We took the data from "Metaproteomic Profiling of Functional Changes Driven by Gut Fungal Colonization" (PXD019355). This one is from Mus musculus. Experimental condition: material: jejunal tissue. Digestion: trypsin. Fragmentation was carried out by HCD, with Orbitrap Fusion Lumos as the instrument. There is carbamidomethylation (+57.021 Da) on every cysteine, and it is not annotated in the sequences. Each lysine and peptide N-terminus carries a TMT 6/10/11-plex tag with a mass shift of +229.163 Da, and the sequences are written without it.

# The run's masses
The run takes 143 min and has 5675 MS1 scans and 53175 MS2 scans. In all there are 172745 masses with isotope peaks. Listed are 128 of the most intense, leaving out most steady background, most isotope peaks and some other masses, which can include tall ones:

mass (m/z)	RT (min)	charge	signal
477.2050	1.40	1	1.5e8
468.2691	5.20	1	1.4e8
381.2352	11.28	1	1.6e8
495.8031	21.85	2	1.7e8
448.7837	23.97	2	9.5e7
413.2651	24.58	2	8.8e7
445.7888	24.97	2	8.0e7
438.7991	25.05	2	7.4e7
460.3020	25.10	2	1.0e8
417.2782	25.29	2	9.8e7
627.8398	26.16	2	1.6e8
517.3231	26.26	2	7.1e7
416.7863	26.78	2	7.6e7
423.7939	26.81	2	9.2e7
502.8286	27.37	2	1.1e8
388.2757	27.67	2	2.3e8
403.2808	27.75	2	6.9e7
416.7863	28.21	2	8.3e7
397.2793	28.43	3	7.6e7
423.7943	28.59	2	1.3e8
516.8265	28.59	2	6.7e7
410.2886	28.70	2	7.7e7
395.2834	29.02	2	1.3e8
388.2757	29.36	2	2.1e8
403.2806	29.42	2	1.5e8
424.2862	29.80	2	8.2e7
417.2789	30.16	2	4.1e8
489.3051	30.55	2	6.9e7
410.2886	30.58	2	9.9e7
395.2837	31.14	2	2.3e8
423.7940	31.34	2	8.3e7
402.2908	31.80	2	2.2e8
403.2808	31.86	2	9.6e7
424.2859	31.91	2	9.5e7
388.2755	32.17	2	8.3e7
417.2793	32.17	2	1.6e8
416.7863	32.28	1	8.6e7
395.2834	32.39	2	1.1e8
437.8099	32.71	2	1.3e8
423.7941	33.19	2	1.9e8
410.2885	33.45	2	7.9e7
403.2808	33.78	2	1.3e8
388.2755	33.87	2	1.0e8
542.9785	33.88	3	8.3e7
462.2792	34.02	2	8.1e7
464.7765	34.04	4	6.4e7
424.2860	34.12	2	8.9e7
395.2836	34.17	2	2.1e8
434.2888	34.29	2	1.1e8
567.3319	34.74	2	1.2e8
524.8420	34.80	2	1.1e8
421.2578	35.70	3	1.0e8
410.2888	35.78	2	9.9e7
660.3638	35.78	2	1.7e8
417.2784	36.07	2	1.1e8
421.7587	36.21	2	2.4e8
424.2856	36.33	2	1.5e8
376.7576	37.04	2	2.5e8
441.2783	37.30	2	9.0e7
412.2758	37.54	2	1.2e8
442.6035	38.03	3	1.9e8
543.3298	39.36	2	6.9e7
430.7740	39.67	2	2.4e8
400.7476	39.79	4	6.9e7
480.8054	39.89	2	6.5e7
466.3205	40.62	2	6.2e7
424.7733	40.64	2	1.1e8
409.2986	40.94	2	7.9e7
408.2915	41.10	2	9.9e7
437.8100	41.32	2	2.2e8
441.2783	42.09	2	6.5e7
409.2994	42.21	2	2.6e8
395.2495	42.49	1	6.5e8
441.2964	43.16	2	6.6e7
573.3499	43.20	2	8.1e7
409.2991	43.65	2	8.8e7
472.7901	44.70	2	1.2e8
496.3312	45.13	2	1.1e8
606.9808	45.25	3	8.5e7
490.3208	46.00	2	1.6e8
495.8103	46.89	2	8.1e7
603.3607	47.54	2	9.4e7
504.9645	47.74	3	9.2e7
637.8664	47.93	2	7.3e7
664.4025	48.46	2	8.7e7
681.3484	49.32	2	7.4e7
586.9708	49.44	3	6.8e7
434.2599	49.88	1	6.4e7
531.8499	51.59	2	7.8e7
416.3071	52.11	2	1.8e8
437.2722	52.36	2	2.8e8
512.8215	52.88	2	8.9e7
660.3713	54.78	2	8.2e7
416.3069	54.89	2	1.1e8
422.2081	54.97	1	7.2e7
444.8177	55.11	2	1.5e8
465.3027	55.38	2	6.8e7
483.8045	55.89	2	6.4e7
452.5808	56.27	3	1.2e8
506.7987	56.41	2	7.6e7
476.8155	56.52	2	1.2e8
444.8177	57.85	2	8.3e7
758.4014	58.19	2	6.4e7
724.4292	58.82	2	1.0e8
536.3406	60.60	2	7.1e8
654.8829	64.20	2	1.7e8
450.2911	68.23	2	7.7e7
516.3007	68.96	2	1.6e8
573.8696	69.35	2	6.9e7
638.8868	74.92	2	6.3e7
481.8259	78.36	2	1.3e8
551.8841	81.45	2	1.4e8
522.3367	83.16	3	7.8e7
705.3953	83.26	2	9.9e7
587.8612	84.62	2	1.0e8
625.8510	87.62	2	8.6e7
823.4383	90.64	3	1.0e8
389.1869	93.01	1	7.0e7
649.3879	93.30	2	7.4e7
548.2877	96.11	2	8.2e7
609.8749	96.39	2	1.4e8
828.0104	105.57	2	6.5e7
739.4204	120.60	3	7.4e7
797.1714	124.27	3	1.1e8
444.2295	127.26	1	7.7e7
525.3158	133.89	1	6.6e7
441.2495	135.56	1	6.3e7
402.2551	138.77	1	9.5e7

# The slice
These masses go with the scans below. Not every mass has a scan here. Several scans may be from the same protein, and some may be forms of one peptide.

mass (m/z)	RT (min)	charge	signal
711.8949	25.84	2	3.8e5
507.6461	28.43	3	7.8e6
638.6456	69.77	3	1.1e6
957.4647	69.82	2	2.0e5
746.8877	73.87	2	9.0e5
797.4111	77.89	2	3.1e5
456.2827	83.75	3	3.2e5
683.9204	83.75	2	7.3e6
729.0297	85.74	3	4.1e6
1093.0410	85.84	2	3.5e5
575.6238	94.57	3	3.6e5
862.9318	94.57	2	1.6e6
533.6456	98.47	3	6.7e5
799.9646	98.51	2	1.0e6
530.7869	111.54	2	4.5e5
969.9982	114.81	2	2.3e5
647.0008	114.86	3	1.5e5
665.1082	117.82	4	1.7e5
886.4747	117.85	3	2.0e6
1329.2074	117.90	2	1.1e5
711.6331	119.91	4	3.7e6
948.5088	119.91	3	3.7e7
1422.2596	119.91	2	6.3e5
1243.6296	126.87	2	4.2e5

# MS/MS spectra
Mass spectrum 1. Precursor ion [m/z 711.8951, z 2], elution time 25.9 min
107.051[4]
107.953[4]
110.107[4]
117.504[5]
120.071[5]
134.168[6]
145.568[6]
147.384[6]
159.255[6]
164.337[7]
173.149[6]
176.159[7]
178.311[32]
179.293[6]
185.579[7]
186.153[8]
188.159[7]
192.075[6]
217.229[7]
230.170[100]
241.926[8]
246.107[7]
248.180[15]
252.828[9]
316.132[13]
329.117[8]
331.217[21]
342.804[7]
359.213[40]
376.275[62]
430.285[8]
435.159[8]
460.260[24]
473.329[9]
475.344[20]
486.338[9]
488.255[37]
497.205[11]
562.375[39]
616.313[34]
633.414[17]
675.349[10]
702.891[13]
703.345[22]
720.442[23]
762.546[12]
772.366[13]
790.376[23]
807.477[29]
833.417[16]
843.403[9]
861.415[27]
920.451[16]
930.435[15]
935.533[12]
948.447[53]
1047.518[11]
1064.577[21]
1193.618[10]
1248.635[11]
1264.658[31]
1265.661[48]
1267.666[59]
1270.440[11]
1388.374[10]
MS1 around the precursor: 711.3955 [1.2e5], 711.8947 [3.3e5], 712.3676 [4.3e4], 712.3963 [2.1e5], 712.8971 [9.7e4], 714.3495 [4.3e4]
Possible sequences:
- EEQSSASVK [99%]
From: Heterogeneous nuclear ribonucleoproteins C1/C2 (Hnrnpc, Q9Z204)
Interpreted peaks:
ion	m/z
cleaved tag	230.170
internal SSA	246.107
a1	331.217
b1	359.213
y1	376.275
a2	460.260
y2	475.344
b2	488.255
y3	562.375
b3	616.313
y4	633.414
a4	675.349
p-18^2+	702.891
b4	703.345
y5	720.442
b5-18	772.366
b5	790.376
y6	807.477
a6	833.417
b6-18	843.403
b6	861.415
a7	920.451
b7-18	930.435
y7	935.533
b7	948.447
b8	1047.518
y8	1064.577

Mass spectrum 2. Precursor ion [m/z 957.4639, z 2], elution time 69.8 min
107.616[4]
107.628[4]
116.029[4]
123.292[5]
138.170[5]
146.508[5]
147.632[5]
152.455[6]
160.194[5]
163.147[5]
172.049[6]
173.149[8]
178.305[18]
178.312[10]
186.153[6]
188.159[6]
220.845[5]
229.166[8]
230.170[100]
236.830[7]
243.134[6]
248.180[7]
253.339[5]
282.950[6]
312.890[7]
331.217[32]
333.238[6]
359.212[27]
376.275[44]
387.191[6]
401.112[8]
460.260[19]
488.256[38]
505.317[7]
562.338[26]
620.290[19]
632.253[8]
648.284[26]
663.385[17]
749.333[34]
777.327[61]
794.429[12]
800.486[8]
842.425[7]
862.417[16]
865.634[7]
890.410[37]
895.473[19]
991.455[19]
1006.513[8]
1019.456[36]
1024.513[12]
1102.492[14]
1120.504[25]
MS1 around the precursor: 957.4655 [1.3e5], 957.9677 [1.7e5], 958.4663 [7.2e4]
Possible sequences:
- EECELETMTGEK [99%]
From: Fatty acid-binding protein, liver (Fabp1, P12710)
Interpreted peaks:
ion	m/z
cleaved tag	230.170
internal EL	243.134
a1	331.217
b1	359.212
y1	376.275
a2	460.260
b2	488.256
y2	505.317
y3	562.338
a3	620.290
b3	648.284
y4	663.385
a4	749.333
b4	777.327
y5	794.429
a5	862.417
b5	890.410
y6	895.473
a6	991.455
y7-18	1006.513
b6	1019.456
y7	1024.513
b7-18	1102.492
b7	1120.504

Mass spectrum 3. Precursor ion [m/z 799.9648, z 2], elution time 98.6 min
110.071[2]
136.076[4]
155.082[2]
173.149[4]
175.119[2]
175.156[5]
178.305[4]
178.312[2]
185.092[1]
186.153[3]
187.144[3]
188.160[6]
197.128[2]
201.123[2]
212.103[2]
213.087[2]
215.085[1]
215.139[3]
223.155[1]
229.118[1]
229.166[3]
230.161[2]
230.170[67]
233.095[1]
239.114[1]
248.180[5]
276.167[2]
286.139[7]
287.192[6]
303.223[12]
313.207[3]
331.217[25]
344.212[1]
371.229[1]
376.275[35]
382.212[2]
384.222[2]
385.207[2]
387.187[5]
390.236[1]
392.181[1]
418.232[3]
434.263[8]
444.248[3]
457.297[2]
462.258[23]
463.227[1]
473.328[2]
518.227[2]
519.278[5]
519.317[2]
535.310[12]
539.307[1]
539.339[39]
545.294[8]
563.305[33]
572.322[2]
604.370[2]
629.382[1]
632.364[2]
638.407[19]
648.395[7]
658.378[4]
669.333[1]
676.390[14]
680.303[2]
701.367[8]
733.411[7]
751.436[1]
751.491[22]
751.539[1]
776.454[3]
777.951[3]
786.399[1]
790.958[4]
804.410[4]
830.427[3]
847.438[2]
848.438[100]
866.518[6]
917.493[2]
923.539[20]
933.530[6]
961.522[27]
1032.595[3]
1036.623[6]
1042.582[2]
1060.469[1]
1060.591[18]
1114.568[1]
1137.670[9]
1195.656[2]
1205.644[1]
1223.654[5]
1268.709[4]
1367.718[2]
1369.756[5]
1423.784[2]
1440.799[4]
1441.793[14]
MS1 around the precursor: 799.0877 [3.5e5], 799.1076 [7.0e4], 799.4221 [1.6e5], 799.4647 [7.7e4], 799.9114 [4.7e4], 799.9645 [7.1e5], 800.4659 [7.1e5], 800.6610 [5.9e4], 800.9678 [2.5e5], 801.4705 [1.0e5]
Possible sequences:
- TMTLGDIVYK [99%]
From: Fatty acid-binding protein, liver (Fabp1, P12710)
Interpreted peaks:
ion	m/z
immonium Y	136.076
internal TL-28	187.144
internal TL-18	197.128
internal DI-28	201.123
internal MT-18	215.085
internal TL	215.139
internal DI	229.118
cleaved tag	230.170
internal MT	233.095
internal LGD	286.139
a1	303.223
b1	331.217
y1	376.275
internal GDIV	385.207
internal TLGD	387.187
a2	434.263
b2-18	444.248
b2	462.258
a3	535.310
y2	539.339
b3-18	545.294
b3	563.305
y3	638.407
a4	648.395
b4-18	658.378
b4	676.390
b5	733.411
y4	751.491
p-18^2+	790.958
b6-18	830.427
b6	848.438
y5	866.518
y6	923.539
a7	933.530
b7	961.522
a8	1032.595
y7	1036.623
b8-18	1042.582
b8	1060.591
y8	1137.670
a9	1195.656
b9-18	1205.644
b9	1223.654
y9	1268.709

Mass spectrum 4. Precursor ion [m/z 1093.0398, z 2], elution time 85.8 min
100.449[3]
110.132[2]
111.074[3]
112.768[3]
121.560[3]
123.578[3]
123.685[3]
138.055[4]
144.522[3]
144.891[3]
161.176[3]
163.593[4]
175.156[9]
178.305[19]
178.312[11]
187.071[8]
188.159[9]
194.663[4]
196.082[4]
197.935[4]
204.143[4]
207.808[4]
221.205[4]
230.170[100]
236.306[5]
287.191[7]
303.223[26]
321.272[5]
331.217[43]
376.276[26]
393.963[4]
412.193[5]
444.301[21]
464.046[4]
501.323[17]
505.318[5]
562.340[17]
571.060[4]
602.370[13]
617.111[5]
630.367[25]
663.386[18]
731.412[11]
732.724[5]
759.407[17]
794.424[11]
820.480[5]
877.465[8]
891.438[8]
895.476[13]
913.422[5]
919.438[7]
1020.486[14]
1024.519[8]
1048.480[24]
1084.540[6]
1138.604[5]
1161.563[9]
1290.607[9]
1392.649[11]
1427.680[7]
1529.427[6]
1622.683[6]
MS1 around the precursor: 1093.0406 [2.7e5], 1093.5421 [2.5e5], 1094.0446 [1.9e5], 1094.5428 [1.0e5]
Against scan 2, the neutral mass is about 271.15 Da heavier. Recurring here: scan 2's y1, y2, y3, y4, y5, y6 and y7. Shifted by that mass: that scan's b1 to 630.367 (b4 here), b2 to 759.407 (b5 here), b3 to 919.438 (b6 here), b4 to 1048.480 (b7 here), b5 to 1161.563 (b8 here).
Possible sequences:
- TLGEECELETMTGEK [99%]
From: Fatty acid-binding protein, liver (Fabp1, P12710)
Interpreted peaks:
ion	m/z
internal GE	187.071
cleaved tag	230.170
a1	303.223
b1	331.217
y1	376.276
b2	444.301
b3	501.323
y2	505.318
y3	562.340
a4	602.370
b4	630.367
y4	663.386
a5	731.412
b5	759.407
y5	794.424
y6-18	877.465
a6	891.438
y6	895.476
b6	919.438
a7	1020.486
y7	1024.519
b7	1048.480
b8	1161.563
b9	1290.607

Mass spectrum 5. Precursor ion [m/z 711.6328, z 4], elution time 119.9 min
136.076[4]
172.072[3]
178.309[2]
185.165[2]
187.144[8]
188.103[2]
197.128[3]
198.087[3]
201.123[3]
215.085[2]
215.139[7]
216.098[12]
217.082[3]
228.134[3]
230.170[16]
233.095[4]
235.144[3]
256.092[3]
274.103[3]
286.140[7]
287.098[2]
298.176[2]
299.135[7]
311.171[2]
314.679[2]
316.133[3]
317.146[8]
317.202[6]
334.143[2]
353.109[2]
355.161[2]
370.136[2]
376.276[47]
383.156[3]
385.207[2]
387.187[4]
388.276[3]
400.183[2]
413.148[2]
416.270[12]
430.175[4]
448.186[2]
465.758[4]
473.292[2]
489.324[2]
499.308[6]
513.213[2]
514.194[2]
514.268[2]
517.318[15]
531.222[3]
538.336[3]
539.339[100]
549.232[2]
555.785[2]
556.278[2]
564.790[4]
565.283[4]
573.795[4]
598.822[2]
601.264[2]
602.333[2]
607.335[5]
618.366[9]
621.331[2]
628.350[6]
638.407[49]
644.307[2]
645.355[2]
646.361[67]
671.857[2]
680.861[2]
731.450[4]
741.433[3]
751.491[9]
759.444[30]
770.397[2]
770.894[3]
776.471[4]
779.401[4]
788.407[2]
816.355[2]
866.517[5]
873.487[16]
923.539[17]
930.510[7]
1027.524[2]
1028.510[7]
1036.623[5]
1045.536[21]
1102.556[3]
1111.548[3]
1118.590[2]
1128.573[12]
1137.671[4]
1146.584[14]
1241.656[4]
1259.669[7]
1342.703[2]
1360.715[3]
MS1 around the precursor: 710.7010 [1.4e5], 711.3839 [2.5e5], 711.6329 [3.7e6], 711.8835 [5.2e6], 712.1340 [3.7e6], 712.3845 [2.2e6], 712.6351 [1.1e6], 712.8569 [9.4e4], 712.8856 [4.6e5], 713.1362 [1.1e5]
Against scan 3, the neutral mass is about 1244.59 Da heavier. Recurring here: that scan's y1, y2, y3, y4, y5, y6, y7 and y8.
Possible sequences:
- SVTELNGDTITNTMTLGDIVYK [99%]
From: Fatty acid-binding protein, liver (Fabp1, P12710)
Interpreted peaks:
ion	m/z
immonium Y	136.076
internal NG	172.072
internal TI-28	187.144
internal TN-28	188.103
internal TI-18	197.128
internal TN-18	198.087
internal VT	201.123
internal TM-18	215.085
internal TI	215.139
internal TN	216.098
internal DT	217.082
internal LN	228.134
cleaved tag	230.170
internal TM	233.095
internal GDT-18	256.092
internal GDT	274.103
internal LGD	286.140
internal NGD	287.098
internal TNT-18	299.135
internal TMT-18	316.133
internal TNT	317.146
b1	317.202
internal TMT	334.143
y1	376.276
internal GDIV	385.207
internal GDTI	387.187
a2	388.276
internal LNGD	400.183
b2	416.270
internal TNTM	448.186
a3	489.324
b3-18	499.308
b3	517.318
y2	539.339
a4	618.366
b4-18	628.350
y3	638.407
b4	646.361
a5	731.450
b5-18	741.433
y4	751.491
b5	759.444
y5	866.517
b6	873.487
y6	923.539
b7	930.510
b8-18	1027.524
b8-17	1028.510
y7	1036.623
b8	1045.536
a9	1118.590
b9-18	1128.573
y8	1137.671
b9	1146.584
b10-18	1241.656
b10	1259.669
b11-18	1342.703
b11	1360.715

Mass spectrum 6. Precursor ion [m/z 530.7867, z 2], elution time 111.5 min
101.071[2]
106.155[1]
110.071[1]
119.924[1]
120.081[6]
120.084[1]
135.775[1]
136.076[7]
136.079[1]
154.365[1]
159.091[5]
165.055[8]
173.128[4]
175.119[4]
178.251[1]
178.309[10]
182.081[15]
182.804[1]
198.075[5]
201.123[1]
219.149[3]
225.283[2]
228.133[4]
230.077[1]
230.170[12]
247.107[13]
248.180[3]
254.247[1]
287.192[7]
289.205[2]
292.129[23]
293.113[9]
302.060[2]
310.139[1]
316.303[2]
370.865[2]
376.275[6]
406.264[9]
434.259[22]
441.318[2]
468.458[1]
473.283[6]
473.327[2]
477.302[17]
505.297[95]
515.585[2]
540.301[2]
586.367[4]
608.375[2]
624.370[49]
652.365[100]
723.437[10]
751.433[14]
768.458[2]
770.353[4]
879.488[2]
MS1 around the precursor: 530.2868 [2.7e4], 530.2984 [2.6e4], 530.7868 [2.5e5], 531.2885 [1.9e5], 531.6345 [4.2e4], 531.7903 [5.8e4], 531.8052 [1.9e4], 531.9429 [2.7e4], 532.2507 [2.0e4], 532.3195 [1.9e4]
Possible sequences:
- GFAFVQY [99%]
From: Heterogeneous nuclear ribonucleoproteins C1/C2 (Hnrnpc, Q9Z204)
Interpreted peaks:
ion	m/z
immonium Q	101.071
immonium F	120.081
immonium Y	136.076
y1	182.081
internal VQ	228.133
cleaved tag	230.170
b1	287.192
y2-18	292.129
y2-17	293.113
y2	310.139
a2	406.264
b2	434.259
a3	477.302
b3	505.297
a4	624.370
b4	652.365
a5	723.437
b5	751.433
b6	879.488

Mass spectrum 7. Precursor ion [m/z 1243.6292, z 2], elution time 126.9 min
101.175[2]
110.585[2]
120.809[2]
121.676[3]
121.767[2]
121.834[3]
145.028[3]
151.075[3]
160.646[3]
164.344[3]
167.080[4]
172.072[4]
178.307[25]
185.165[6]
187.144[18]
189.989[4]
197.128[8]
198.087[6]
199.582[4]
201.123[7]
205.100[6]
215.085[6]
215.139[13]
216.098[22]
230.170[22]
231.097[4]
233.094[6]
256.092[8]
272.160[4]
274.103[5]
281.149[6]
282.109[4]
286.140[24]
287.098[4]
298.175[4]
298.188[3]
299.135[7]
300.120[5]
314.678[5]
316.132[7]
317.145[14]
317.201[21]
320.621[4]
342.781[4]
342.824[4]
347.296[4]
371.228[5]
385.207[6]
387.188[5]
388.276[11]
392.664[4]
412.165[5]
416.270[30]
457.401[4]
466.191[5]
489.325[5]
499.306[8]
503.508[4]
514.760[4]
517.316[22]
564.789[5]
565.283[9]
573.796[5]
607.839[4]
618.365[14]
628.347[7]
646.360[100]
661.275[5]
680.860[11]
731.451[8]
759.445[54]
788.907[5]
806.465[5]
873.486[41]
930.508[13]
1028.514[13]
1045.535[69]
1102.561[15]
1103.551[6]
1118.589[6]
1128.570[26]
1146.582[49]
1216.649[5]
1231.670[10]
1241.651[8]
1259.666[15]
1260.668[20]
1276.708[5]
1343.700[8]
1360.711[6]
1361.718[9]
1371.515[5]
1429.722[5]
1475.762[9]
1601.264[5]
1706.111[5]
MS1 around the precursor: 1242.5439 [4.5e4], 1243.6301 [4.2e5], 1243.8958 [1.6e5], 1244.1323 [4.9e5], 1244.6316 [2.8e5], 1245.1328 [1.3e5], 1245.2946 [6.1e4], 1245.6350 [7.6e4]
Against scan 5, this peptide measures about 357.26 Da lighter. Recurring here: scan 5's b4, b5, b6, b7, b8, b9, b10 and b11. Shifted by that mass: that scan's y3 to 281.149 (y2 here).
Possible sequences:
- SVTELNGDTITNTMTLGDIVY [99%]
From: Fatty acid-binding protein, liver (Fabp1, P12710)
Interpreted peaks:
ion	m/z
internal NG	172.072
internal TI-28	187.144
internal TI-18	197.128
internal TN-18	198.087
internal VT	201.123
internal TM-28	205.100
internal TM-18	215.085
internal TI	215.139
internal TN	216.098
cleaved tag	230.170
internal TE	231.097
internal TM	233.094
internal GDT-18	256.092
internal TLG	272.160
internal GDT	274.103
y2	281.149
internal LGD	286.140
internal NGD	287.098
internal TNT-18	299.135
internal TNT	317.145
b1	317.201
internal GDIV	385.207
internal GDTI	387.188
a2	388.276
b2	416.270
a3	489.325
b3-18	499.306
b3	517.316
a4	618.365
b4-18	628.347
b4	646.360
a5	731.451
b5	759.445
b6	873.486
b7	930.508
b8-17	1028.514
b8	1045.535
a9	1118.589
b9-18	1128.570
b9	1146.582
a10	1231.670
b10-18	1241.651
b10	1259.666
b10 M+1	1260.668
b11	1360.711
b11 M+1	1361.718

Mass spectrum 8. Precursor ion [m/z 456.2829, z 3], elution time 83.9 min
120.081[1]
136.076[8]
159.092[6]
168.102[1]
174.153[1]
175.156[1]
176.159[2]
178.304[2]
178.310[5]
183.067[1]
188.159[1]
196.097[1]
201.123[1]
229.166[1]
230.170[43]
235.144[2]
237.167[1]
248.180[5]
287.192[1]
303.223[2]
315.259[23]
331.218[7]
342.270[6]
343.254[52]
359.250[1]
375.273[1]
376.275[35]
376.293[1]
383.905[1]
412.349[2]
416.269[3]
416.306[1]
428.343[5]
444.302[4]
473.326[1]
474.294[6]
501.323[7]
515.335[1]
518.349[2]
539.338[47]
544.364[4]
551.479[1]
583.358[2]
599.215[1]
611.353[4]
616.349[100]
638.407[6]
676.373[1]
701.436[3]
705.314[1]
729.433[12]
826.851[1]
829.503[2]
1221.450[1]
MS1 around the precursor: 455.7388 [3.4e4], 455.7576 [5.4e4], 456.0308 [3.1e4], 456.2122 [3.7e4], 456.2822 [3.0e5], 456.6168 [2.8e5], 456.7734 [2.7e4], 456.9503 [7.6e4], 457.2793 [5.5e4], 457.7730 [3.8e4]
Against scan 3, the neutral mass is about 232.09 Da lighter. Shared peaks include scan 3's b1, y1, y2 and y3. Shifted by that mass: that scan's b4 to 444.302 (b2 here), b5 to 501.323 (b3 here), b6 to 616.349 (b4 here), b7 to 729.433 (b5 here).
Possible sequences:
- TLGDIVYK [99%]
From: Fatty acid-binding protein, liver (Fabp1, P12710)
Interpreted peaks:
ion	m/z
immonium Y	136.076
cleaved tag	230.170
a1	303.223
b1	331.218
y1-17	359.250
y1	376.275
a2	416.306
b2	444.302
a3	473.326
b3	501.323
y2	539.338
b4	616.349
y3	638.407
a5	701.436
b5	729.433

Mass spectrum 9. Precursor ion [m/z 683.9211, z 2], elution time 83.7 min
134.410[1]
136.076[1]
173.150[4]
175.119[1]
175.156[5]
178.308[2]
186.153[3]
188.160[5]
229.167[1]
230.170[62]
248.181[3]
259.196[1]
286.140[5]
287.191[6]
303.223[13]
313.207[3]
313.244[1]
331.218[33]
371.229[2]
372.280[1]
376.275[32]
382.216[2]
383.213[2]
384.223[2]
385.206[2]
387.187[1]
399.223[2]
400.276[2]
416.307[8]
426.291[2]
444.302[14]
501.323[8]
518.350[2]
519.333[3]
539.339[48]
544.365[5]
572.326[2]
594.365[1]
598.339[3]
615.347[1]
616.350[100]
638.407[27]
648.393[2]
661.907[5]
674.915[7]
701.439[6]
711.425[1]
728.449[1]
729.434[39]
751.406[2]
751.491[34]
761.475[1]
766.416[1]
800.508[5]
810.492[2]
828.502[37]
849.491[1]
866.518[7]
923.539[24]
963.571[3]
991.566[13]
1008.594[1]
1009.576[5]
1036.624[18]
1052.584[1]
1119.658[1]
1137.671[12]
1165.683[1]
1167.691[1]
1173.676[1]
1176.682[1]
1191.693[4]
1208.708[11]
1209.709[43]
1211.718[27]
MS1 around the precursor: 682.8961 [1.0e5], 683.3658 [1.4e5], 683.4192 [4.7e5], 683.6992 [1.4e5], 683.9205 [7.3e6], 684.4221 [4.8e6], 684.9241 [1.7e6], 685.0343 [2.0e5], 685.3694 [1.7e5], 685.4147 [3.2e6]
The same neutral mass as scan 8, in a different charge state and at about the same time. Shared peaks include scan 8's b1, b2, b3, b4, b5, y1, y2 and y3.
Possible sequences:
- TLGDIVYK [99%]
From: Fatty acid-binding protein, liver (Fabp1, P12710)
Interpreted peaks:
ion	m/z
immonium Y	136.076
cleaved tag	230.170
internal LGD	286.140
a1	303.223
b1	331.218
y1	376.275
internal GDIV	385.206
internal LGDI	399.223
a2	416.307
b2-18	426.291
b2	444.302
b3	501.323
y2	539.339
b4-18	598.339
b4	616.350
y3	638.407
p-18^2+	674.915
a5	701.439
b5-18	711.425
b5	729.434
y4	751.491
a6	800.508
b6-18	810.492
b6	828.502
y5-17	849.491
y5	866.518
y6	923.539
a7	963.571
b7	991.566
y7	1036.624

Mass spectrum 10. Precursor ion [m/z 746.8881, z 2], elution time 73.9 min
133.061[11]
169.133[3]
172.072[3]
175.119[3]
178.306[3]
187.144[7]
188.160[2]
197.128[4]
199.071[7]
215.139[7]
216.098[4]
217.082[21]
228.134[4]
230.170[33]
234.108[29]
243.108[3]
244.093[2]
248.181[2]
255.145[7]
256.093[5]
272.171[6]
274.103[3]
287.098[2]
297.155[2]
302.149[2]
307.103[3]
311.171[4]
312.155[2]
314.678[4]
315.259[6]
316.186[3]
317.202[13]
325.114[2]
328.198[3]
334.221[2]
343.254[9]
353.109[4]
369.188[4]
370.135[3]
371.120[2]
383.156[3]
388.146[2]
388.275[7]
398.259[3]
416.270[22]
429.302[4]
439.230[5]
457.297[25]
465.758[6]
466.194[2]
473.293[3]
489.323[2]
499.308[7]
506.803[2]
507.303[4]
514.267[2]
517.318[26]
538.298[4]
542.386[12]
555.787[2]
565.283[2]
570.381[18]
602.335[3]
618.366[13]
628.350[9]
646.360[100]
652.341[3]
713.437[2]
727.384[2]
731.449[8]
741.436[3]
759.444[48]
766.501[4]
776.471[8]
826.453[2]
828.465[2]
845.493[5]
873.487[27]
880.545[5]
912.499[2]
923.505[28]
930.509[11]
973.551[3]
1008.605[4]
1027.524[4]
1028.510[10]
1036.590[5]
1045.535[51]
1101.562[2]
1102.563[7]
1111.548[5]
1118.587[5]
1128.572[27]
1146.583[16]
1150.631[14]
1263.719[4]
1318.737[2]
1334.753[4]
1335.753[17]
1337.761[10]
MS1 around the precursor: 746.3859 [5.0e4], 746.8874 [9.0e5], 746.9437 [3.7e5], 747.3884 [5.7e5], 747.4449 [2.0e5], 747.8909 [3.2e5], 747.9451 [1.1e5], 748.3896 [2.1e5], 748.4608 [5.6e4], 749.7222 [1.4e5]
Against scan 7, the neutral mass is about 993.48 Da lighter. Shared peaks include that scan's b2, b3, b4, b5, b6, b7, b8 and b9.
Possible sequences:
- SVTELNGDTITN [99%]
From: Fatty acid-binding protein, liver (Fabp1, P12710)
Interpreted peaks:
ion	m/z
y1	133.061
internal NG	172.072
internal TI-28	187.144
internal TI-18	197.128
internal TI	215.139
y2-18	216.098
y2-17	217.082
internal LN	228.134
cleaved tag	230.170
y2	234.108
internal GDT-18	256.093
internal GDT	274.103
internal NGD	287.098
internal TIT	316.186
b1	317.202
internal NGDT	388.146
a2	388.275
b2-18	398.259
b2	416.270
a3	489.323
b3-18	499.308
b3	517.318
a4	618.366
b4-18	628.350
b4	646.360
a5	731.449
b5-18	741.436
b5	759.444
a6	845.493
b6	873.487
b7-18	912.499
b7	930.509
b8-18	1027.524
b8-17	1028.510
b8	1045.535
a9	1118.587
b9-18	1128.572
b9	1146.583

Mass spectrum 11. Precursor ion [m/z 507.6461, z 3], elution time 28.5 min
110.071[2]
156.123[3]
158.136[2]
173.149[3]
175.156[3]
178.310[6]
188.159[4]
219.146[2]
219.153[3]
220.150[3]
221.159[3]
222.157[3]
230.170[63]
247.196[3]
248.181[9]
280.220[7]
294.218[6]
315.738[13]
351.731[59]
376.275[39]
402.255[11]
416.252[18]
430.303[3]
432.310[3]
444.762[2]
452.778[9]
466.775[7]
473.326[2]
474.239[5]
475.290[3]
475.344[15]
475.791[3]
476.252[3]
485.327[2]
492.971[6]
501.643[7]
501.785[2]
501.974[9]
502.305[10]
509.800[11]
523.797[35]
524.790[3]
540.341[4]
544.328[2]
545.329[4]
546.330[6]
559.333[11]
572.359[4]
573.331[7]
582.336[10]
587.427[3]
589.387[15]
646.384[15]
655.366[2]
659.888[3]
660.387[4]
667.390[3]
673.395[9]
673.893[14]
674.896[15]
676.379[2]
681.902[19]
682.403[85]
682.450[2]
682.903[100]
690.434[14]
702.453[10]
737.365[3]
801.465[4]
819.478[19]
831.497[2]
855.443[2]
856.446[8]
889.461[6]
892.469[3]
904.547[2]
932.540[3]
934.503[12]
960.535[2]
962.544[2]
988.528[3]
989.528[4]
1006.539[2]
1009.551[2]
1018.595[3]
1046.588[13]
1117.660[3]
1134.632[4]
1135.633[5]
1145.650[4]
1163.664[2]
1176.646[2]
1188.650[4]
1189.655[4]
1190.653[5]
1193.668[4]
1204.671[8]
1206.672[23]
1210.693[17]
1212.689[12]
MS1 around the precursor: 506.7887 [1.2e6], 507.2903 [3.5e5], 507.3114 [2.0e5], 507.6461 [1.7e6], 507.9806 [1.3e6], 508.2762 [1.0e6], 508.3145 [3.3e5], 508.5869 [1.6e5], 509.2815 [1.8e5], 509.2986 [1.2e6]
Possible sequences:
- KDETNVK [99%]
From: Heterogeneous nuclear ribonucleoproteins C1/C2 (Hnrnpc, Q9Z204)
Interpreted peaks:
ion	m/z
cleaved tag	230.170
b1^2+	294.218
b2^2+	351.731
y1	376.275
b3^2+	416.252
b4^2+	466.775
y2	475.344
p-18^3+	501.643
p-17^3+	501.974
p-17^3+ M+1	502.305
b5^2+	523.797
y3-17	572.359
b6^2+	573.331
b1	587.427
y3	589.387
y4	690.434
b2	702.453
y5-18	801.465
y5	819.478
b3	831.497
a4	904.547
b4	932.540
y6	934.503
a5	1018.595
b5	1046.588
a6	1117.660
b6	1145.650

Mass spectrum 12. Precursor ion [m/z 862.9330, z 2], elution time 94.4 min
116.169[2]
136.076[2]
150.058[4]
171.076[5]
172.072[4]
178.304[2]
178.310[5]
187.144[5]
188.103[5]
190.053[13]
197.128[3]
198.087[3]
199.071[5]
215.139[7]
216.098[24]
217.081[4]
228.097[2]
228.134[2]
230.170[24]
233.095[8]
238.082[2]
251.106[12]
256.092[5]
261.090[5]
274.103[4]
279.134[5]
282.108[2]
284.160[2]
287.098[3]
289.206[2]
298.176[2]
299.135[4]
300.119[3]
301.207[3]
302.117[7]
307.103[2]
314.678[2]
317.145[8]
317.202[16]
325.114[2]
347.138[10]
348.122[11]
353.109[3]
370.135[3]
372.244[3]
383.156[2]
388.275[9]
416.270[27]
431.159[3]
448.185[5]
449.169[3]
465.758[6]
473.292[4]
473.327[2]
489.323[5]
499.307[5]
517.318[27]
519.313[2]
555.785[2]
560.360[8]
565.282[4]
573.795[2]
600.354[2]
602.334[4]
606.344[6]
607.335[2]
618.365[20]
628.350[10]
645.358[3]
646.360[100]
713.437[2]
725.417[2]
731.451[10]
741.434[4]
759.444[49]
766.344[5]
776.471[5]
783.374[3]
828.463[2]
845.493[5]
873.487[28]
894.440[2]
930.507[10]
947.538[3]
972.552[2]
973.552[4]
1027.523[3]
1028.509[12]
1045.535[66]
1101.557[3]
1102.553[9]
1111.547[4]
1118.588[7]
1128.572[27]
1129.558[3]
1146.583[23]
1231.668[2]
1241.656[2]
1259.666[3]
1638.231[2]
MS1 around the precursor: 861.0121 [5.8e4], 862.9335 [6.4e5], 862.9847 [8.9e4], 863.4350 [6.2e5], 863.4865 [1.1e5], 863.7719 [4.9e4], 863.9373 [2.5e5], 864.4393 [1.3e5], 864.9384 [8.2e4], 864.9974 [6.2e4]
Against scan 10, this peptide measures about 232.09 Da heavier. The peaks in common include that scan's b2, b3, b4, b5, b6, b7, b8 and b9.
Possible sequences:
- SVTELNGDTITNTM [99%]
From: Fatty acid-binding protein, liver (Fabp1, P12710)
Interpreted peaks:
ion	m/z
y1	150.058
internal NG	172.072
internal TI-28	187.144
internal TN-28	188.103
internal TI-18	197.128
internal TN-18	198.087
internal DT-18	199.071
internal TI	215.139
internal TN	216.098
internal DT	217.081
internal LN	228.134
cleaved tag	230.170
y2-18	233.095
y2	251.106
internal GDT-18	256.092
internal GDT	274.103
internal NGD	287.098
a1	289.206
internal TNT-18	299.135
internal TNT	317.145
b1	317.202
y3-18	347.138
y3-17	348.122
a2	388.275
b2	416.270
y4-18	448.185
y4-17	449.169
a3	489.323
b3-18	499.307
b3	517.318
a4	618.365
b4-18	628.350
b4	646.360
a5	731.451
b5-18	741.434
b5	759.444
a6	845.493
b6	873.487
b7	930.507
b8-18	1027.523
b8-17	1028.509
b8	1045.535
a9	1118.588
b9-18	1128.572
b9-17	1129.558
b9	1146.583
a10	1231.668
b10-18	1241.656
b10	1259.666

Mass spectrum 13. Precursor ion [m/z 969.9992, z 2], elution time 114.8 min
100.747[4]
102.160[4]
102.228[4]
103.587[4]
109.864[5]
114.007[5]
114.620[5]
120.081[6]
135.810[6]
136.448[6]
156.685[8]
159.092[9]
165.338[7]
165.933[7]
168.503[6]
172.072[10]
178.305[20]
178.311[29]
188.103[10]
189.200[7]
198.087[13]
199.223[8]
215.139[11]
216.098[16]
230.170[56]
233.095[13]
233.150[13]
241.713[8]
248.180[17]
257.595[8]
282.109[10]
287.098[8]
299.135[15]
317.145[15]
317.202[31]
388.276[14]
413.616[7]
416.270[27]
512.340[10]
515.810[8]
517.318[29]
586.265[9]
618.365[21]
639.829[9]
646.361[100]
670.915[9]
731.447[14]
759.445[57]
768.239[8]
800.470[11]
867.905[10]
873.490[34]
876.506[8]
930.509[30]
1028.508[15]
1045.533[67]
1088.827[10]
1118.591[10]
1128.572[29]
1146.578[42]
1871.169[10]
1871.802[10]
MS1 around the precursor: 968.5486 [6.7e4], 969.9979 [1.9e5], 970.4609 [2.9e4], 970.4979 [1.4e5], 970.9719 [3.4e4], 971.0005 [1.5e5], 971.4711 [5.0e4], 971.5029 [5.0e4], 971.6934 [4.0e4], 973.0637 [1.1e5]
Compared with scan 12, this peptide measures about 214.13 Da heavier. Shared peaks include that scan's b2, b3, b4, b5, b6, b7, b8 and b9.
Possible sequences:
- SVTELNGDTITNTMTL [99%]
From: Fatty acid-binding protein, liver (Fabp1, P12710)
Interpreted peaks:
ion	m/z
internal NG	172.072
internal TN-28	188.103
internal TN-18	198.087
y2-18	215.139
internal TN	216.098
cleaved tag	230.170
internal TM	233.095
y2	233.150
internal NGD	287.098
internal TNT-18	299.135
internal TNT	317.145
b1	317.202
a2	388.276
b2	416.270
b3	517.318
a4	618.365
b4	646.361
a5	731.447
b5	759.445
b6	873.490
b7	930.509
b8-17	1028.508
b8	1045.533
a9	1118.591
b9-18	1128.572
b9	1146.578

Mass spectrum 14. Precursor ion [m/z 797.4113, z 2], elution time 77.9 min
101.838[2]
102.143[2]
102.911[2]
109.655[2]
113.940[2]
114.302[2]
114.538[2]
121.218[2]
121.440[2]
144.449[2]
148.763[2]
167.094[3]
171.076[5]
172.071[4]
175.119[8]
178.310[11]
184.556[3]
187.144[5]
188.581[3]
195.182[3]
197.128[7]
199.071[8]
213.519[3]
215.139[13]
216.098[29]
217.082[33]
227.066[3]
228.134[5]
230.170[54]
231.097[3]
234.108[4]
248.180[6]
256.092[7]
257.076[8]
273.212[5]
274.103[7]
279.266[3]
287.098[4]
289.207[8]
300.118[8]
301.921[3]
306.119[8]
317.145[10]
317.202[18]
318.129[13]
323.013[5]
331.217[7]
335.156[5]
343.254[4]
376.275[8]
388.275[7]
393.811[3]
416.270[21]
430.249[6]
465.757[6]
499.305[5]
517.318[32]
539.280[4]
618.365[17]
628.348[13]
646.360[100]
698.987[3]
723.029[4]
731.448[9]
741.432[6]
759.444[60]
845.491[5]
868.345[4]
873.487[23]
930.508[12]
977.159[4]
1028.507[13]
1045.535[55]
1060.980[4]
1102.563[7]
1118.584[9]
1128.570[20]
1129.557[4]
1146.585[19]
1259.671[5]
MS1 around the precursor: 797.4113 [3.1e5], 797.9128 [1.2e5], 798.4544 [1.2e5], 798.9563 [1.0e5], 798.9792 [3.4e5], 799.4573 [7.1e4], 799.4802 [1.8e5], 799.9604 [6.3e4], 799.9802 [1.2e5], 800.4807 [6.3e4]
Against scan 10, the neutral mass is about 101.05 Da heavier. The peaks in common include that scan's b2, b3, b4, b5, b6, b7, b8 and b9. Moved by the same mass: that scan's y1 to 234.108 (y2 here), y2 to 335.156 (y3 here).
Possible sequences:
- SVTELNGDTITNT [99%]
From: Fatty acid-binding protein, liver (Fabp1, P12710)
Interpreted peaks:
ion	m/z
internal NG	172.071
internal TI-28	187.144
internal TI-18	197.128
internal TI	215.139
y2-18	216.098
y2-17	217.082
internal LN	228.134
cleaved tag	230.170
internal TE	231.097
y2	234.108
internal GDT-18	256.092
internal GDT	274.103
internal NGD	287.098
a1	289.207
y3-18	317.145
b1	317.202
y3-17	318.129
y3	335.156
a2	388.275
b2	416.270
b3-18	499.305
b3	517.318
a4	618.365
b4-18	628.348
b4	646.360
a5	731.448
b5-18	741.432
b5	759.444
a6	845.491
b6	873.487
b7	930.508
b8-17	1028.507
b8	1045.535
a9	1118.584
b9-18	1128.570
b9-17	1129.557
b9	1146.585
b10	1259.671

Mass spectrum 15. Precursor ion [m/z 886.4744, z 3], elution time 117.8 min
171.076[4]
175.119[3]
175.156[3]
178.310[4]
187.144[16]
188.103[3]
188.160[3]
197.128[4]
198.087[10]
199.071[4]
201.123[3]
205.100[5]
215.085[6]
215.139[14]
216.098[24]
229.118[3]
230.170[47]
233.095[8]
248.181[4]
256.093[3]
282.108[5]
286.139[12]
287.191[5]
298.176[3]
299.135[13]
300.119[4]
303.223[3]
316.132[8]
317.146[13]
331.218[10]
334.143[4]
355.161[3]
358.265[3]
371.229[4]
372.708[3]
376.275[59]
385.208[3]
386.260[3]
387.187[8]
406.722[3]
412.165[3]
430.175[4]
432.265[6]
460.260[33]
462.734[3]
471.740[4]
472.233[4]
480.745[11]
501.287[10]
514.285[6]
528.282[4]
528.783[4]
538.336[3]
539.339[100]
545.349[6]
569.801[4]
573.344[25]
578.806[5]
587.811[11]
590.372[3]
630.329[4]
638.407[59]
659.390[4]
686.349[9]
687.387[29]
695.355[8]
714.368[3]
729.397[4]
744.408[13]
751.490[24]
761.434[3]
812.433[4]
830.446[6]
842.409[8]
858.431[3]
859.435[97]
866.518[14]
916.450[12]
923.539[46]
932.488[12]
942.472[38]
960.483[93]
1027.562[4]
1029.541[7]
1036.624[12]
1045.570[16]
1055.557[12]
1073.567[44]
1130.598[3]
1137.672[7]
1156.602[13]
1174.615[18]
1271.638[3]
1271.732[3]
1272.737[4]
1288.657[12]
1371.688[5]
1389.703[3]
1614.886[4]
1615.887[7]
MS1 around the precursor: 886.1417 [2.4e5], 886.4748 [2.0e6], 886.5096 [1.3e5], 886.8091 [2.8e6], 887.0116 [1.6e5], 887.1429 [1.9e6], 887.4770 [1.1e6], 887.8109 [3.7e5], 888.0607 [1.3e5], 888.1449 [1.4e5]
Relative to scan 5, this peptide measures about 186.10 Da lighter. Recurring here: that scan's y1, y2, y3, y4, y5, y6, y7 and y8. Moved by the same mass: scan 5's b3 to 331.218 (b1 here), b4 to 460.260 (b2 here), b5 to 573.344 (b3 here), b6 to 687.387 (b4 here), b7 to 744.408 (b5 here).
Possible sequences:
- TELNGDTITNTMTLGDIVYK [99%]
From: Fatty acid-binding protein, liver (Fabp1, P12710)
Interpreted peaks:
ion	m/z
internal TI-28	187.144
internal TN-28	188.103
internal TI-18	197.128
internal TN-18	198.087
internal DI-28	201.123
internal TM-28	205.100
internal TM-18	215.085
internal TI	215.139
internal TN	216.098
internal DI	229.118
cleaved tag	230.170
internal TM	233.095
internal LGD	286.139
internal TNT-18	299.135
a1	303.223
internal TMT-18	316.132
internal TNT	317.146
b1	331.218
internal TMT	334.143
y1-18	358.265
y1	376.275
internal GDIV	385.208
internal GDTI	387.187
a2	432.265
b2	460.260
y2	539.339
a3	545.349
b3	573.344
y3	638.407
a4	659.390
b4	687.387
b5	744.408
y4	751.490
b6-17	842.409
b6	859.435
y5	866.518
y6	923.539
a7	932.488
b7-18	942.472
b7	960.483
y7	1036.624
a8	1045.570
b8-18	1055.557
b8	1073.567
y8	1137.672
b9-18	1156.602
b9	1174.615
b10-17	1271.638
b10	1288.657
b11-18	1371.688
b11	1389.703

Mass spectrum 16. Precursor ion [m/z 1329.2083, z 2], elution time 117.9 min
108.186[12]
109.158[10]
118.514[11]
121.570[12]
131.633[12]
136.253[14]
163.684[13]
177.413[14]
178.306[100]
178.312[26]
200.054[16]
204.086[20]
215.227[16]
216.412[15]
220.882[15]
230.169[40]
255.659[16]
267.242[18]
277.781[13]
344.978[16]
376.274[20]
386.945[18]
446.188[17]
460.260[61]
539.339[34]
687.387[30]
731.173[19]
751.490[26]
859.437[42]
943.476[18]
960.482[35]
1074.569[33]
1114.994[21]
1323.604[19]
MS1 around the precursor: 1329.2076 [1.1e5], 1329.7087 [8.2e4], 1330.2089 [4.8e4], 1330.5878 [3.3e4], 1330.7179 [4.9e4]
The same neutral mass as scan 15, in a different charge state and at about the same time. Recurring here: that scan's b2, b4, b6, b7, y1, y2 and y4.
Possible sequences:
- TELNGDTITNTMTLGDIVYK [90%]
From: Fatty acid-binding protein, liver (Fabp1, P12710)
Interpreted peaks:
ion	m/z
cleaved tag	230.169
y1	376.274
b2	460.260
y2	539.339
b4	687.387
y4	751.490
b6	859.437
b7	960.482

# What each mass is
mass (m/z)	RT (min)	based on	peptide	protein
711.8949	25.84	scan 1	EEQSSASVK	Hnrnpc
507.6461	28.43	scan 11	KDETNVK	Hnrnpc
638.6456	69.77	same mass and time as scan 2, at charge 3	EECELETMTGEK	Fabp1
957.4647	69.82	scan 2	EECELETMTGEK	Fabp1
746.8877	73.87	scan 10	SVTELNGDTITN	Fabp1
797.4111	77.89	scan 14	SVTELNGDTITNT	Fabp1
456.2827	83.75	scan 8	TLGDIVYK	Fabp1
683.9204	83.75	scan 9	TLGDIVYK	Fabp1
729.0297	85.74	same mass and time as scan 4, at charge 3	TLGEECELETMTGEK	Fabp1
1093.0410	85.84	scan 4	TLGEECELETMTGEK	Fabp1
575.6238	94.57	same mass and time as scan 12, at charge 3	SVTELNGDTITNTM	Fabp1
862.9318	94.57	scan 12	SVTELNGDTITNTM	Fabp1
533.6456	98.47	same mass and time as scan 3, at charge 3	TMTLGDIVYK	Fabp1
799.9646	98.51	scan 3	TMTLGDIVYK	Fabp1
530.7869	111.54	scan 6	GFAFVQY	Hnrnpc
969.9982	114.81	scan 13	SVTELNGDTITNTMTL	Fabp1
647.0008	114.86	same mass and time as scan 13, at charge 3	SVTELNGDTITNTMTL	Fabp1
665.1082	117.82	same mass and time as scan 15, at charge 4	TELNGDTITNTMTLGDIVYK	Fabp1
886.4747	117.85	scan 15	TELNGDTITNTMTLGDIVYK	Fabp1
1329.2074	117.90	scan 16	TELNGDTITNTMTLGDIVYK	Fabp1
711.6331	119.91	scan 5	SVTELNGDTITNTMTLGDIVYK	Fabp1
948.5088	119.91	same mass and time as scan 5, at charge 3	SVTELNGDTITNTMTLGDIVYK	Fabp1
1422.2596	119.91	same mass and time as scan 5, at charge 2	SVTELNGDTITNTMTLGDIVYK	Fabp1
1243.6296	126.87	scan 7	SVTELNGDTITNTMTLGDIVY	Fabp1

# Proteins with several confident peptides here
- Scans 1, 6 and 11: 3 peptides of Heterogeneous nuclear ribonucleoproteins C1/C2 (Hnrnpc, Q9Z204). These scans cover residues 51-57 and 243-258 of its 313 residues.
- Scans 2, 3, 4, 5, 7, 8, 9, 10, 12, 13, 14, 15 and 16: 11 peptides of Fatty acid-binding protein, liver (Fabp1, P12710). These scans cover residues 64-78 and 100-121 of its 127 residues.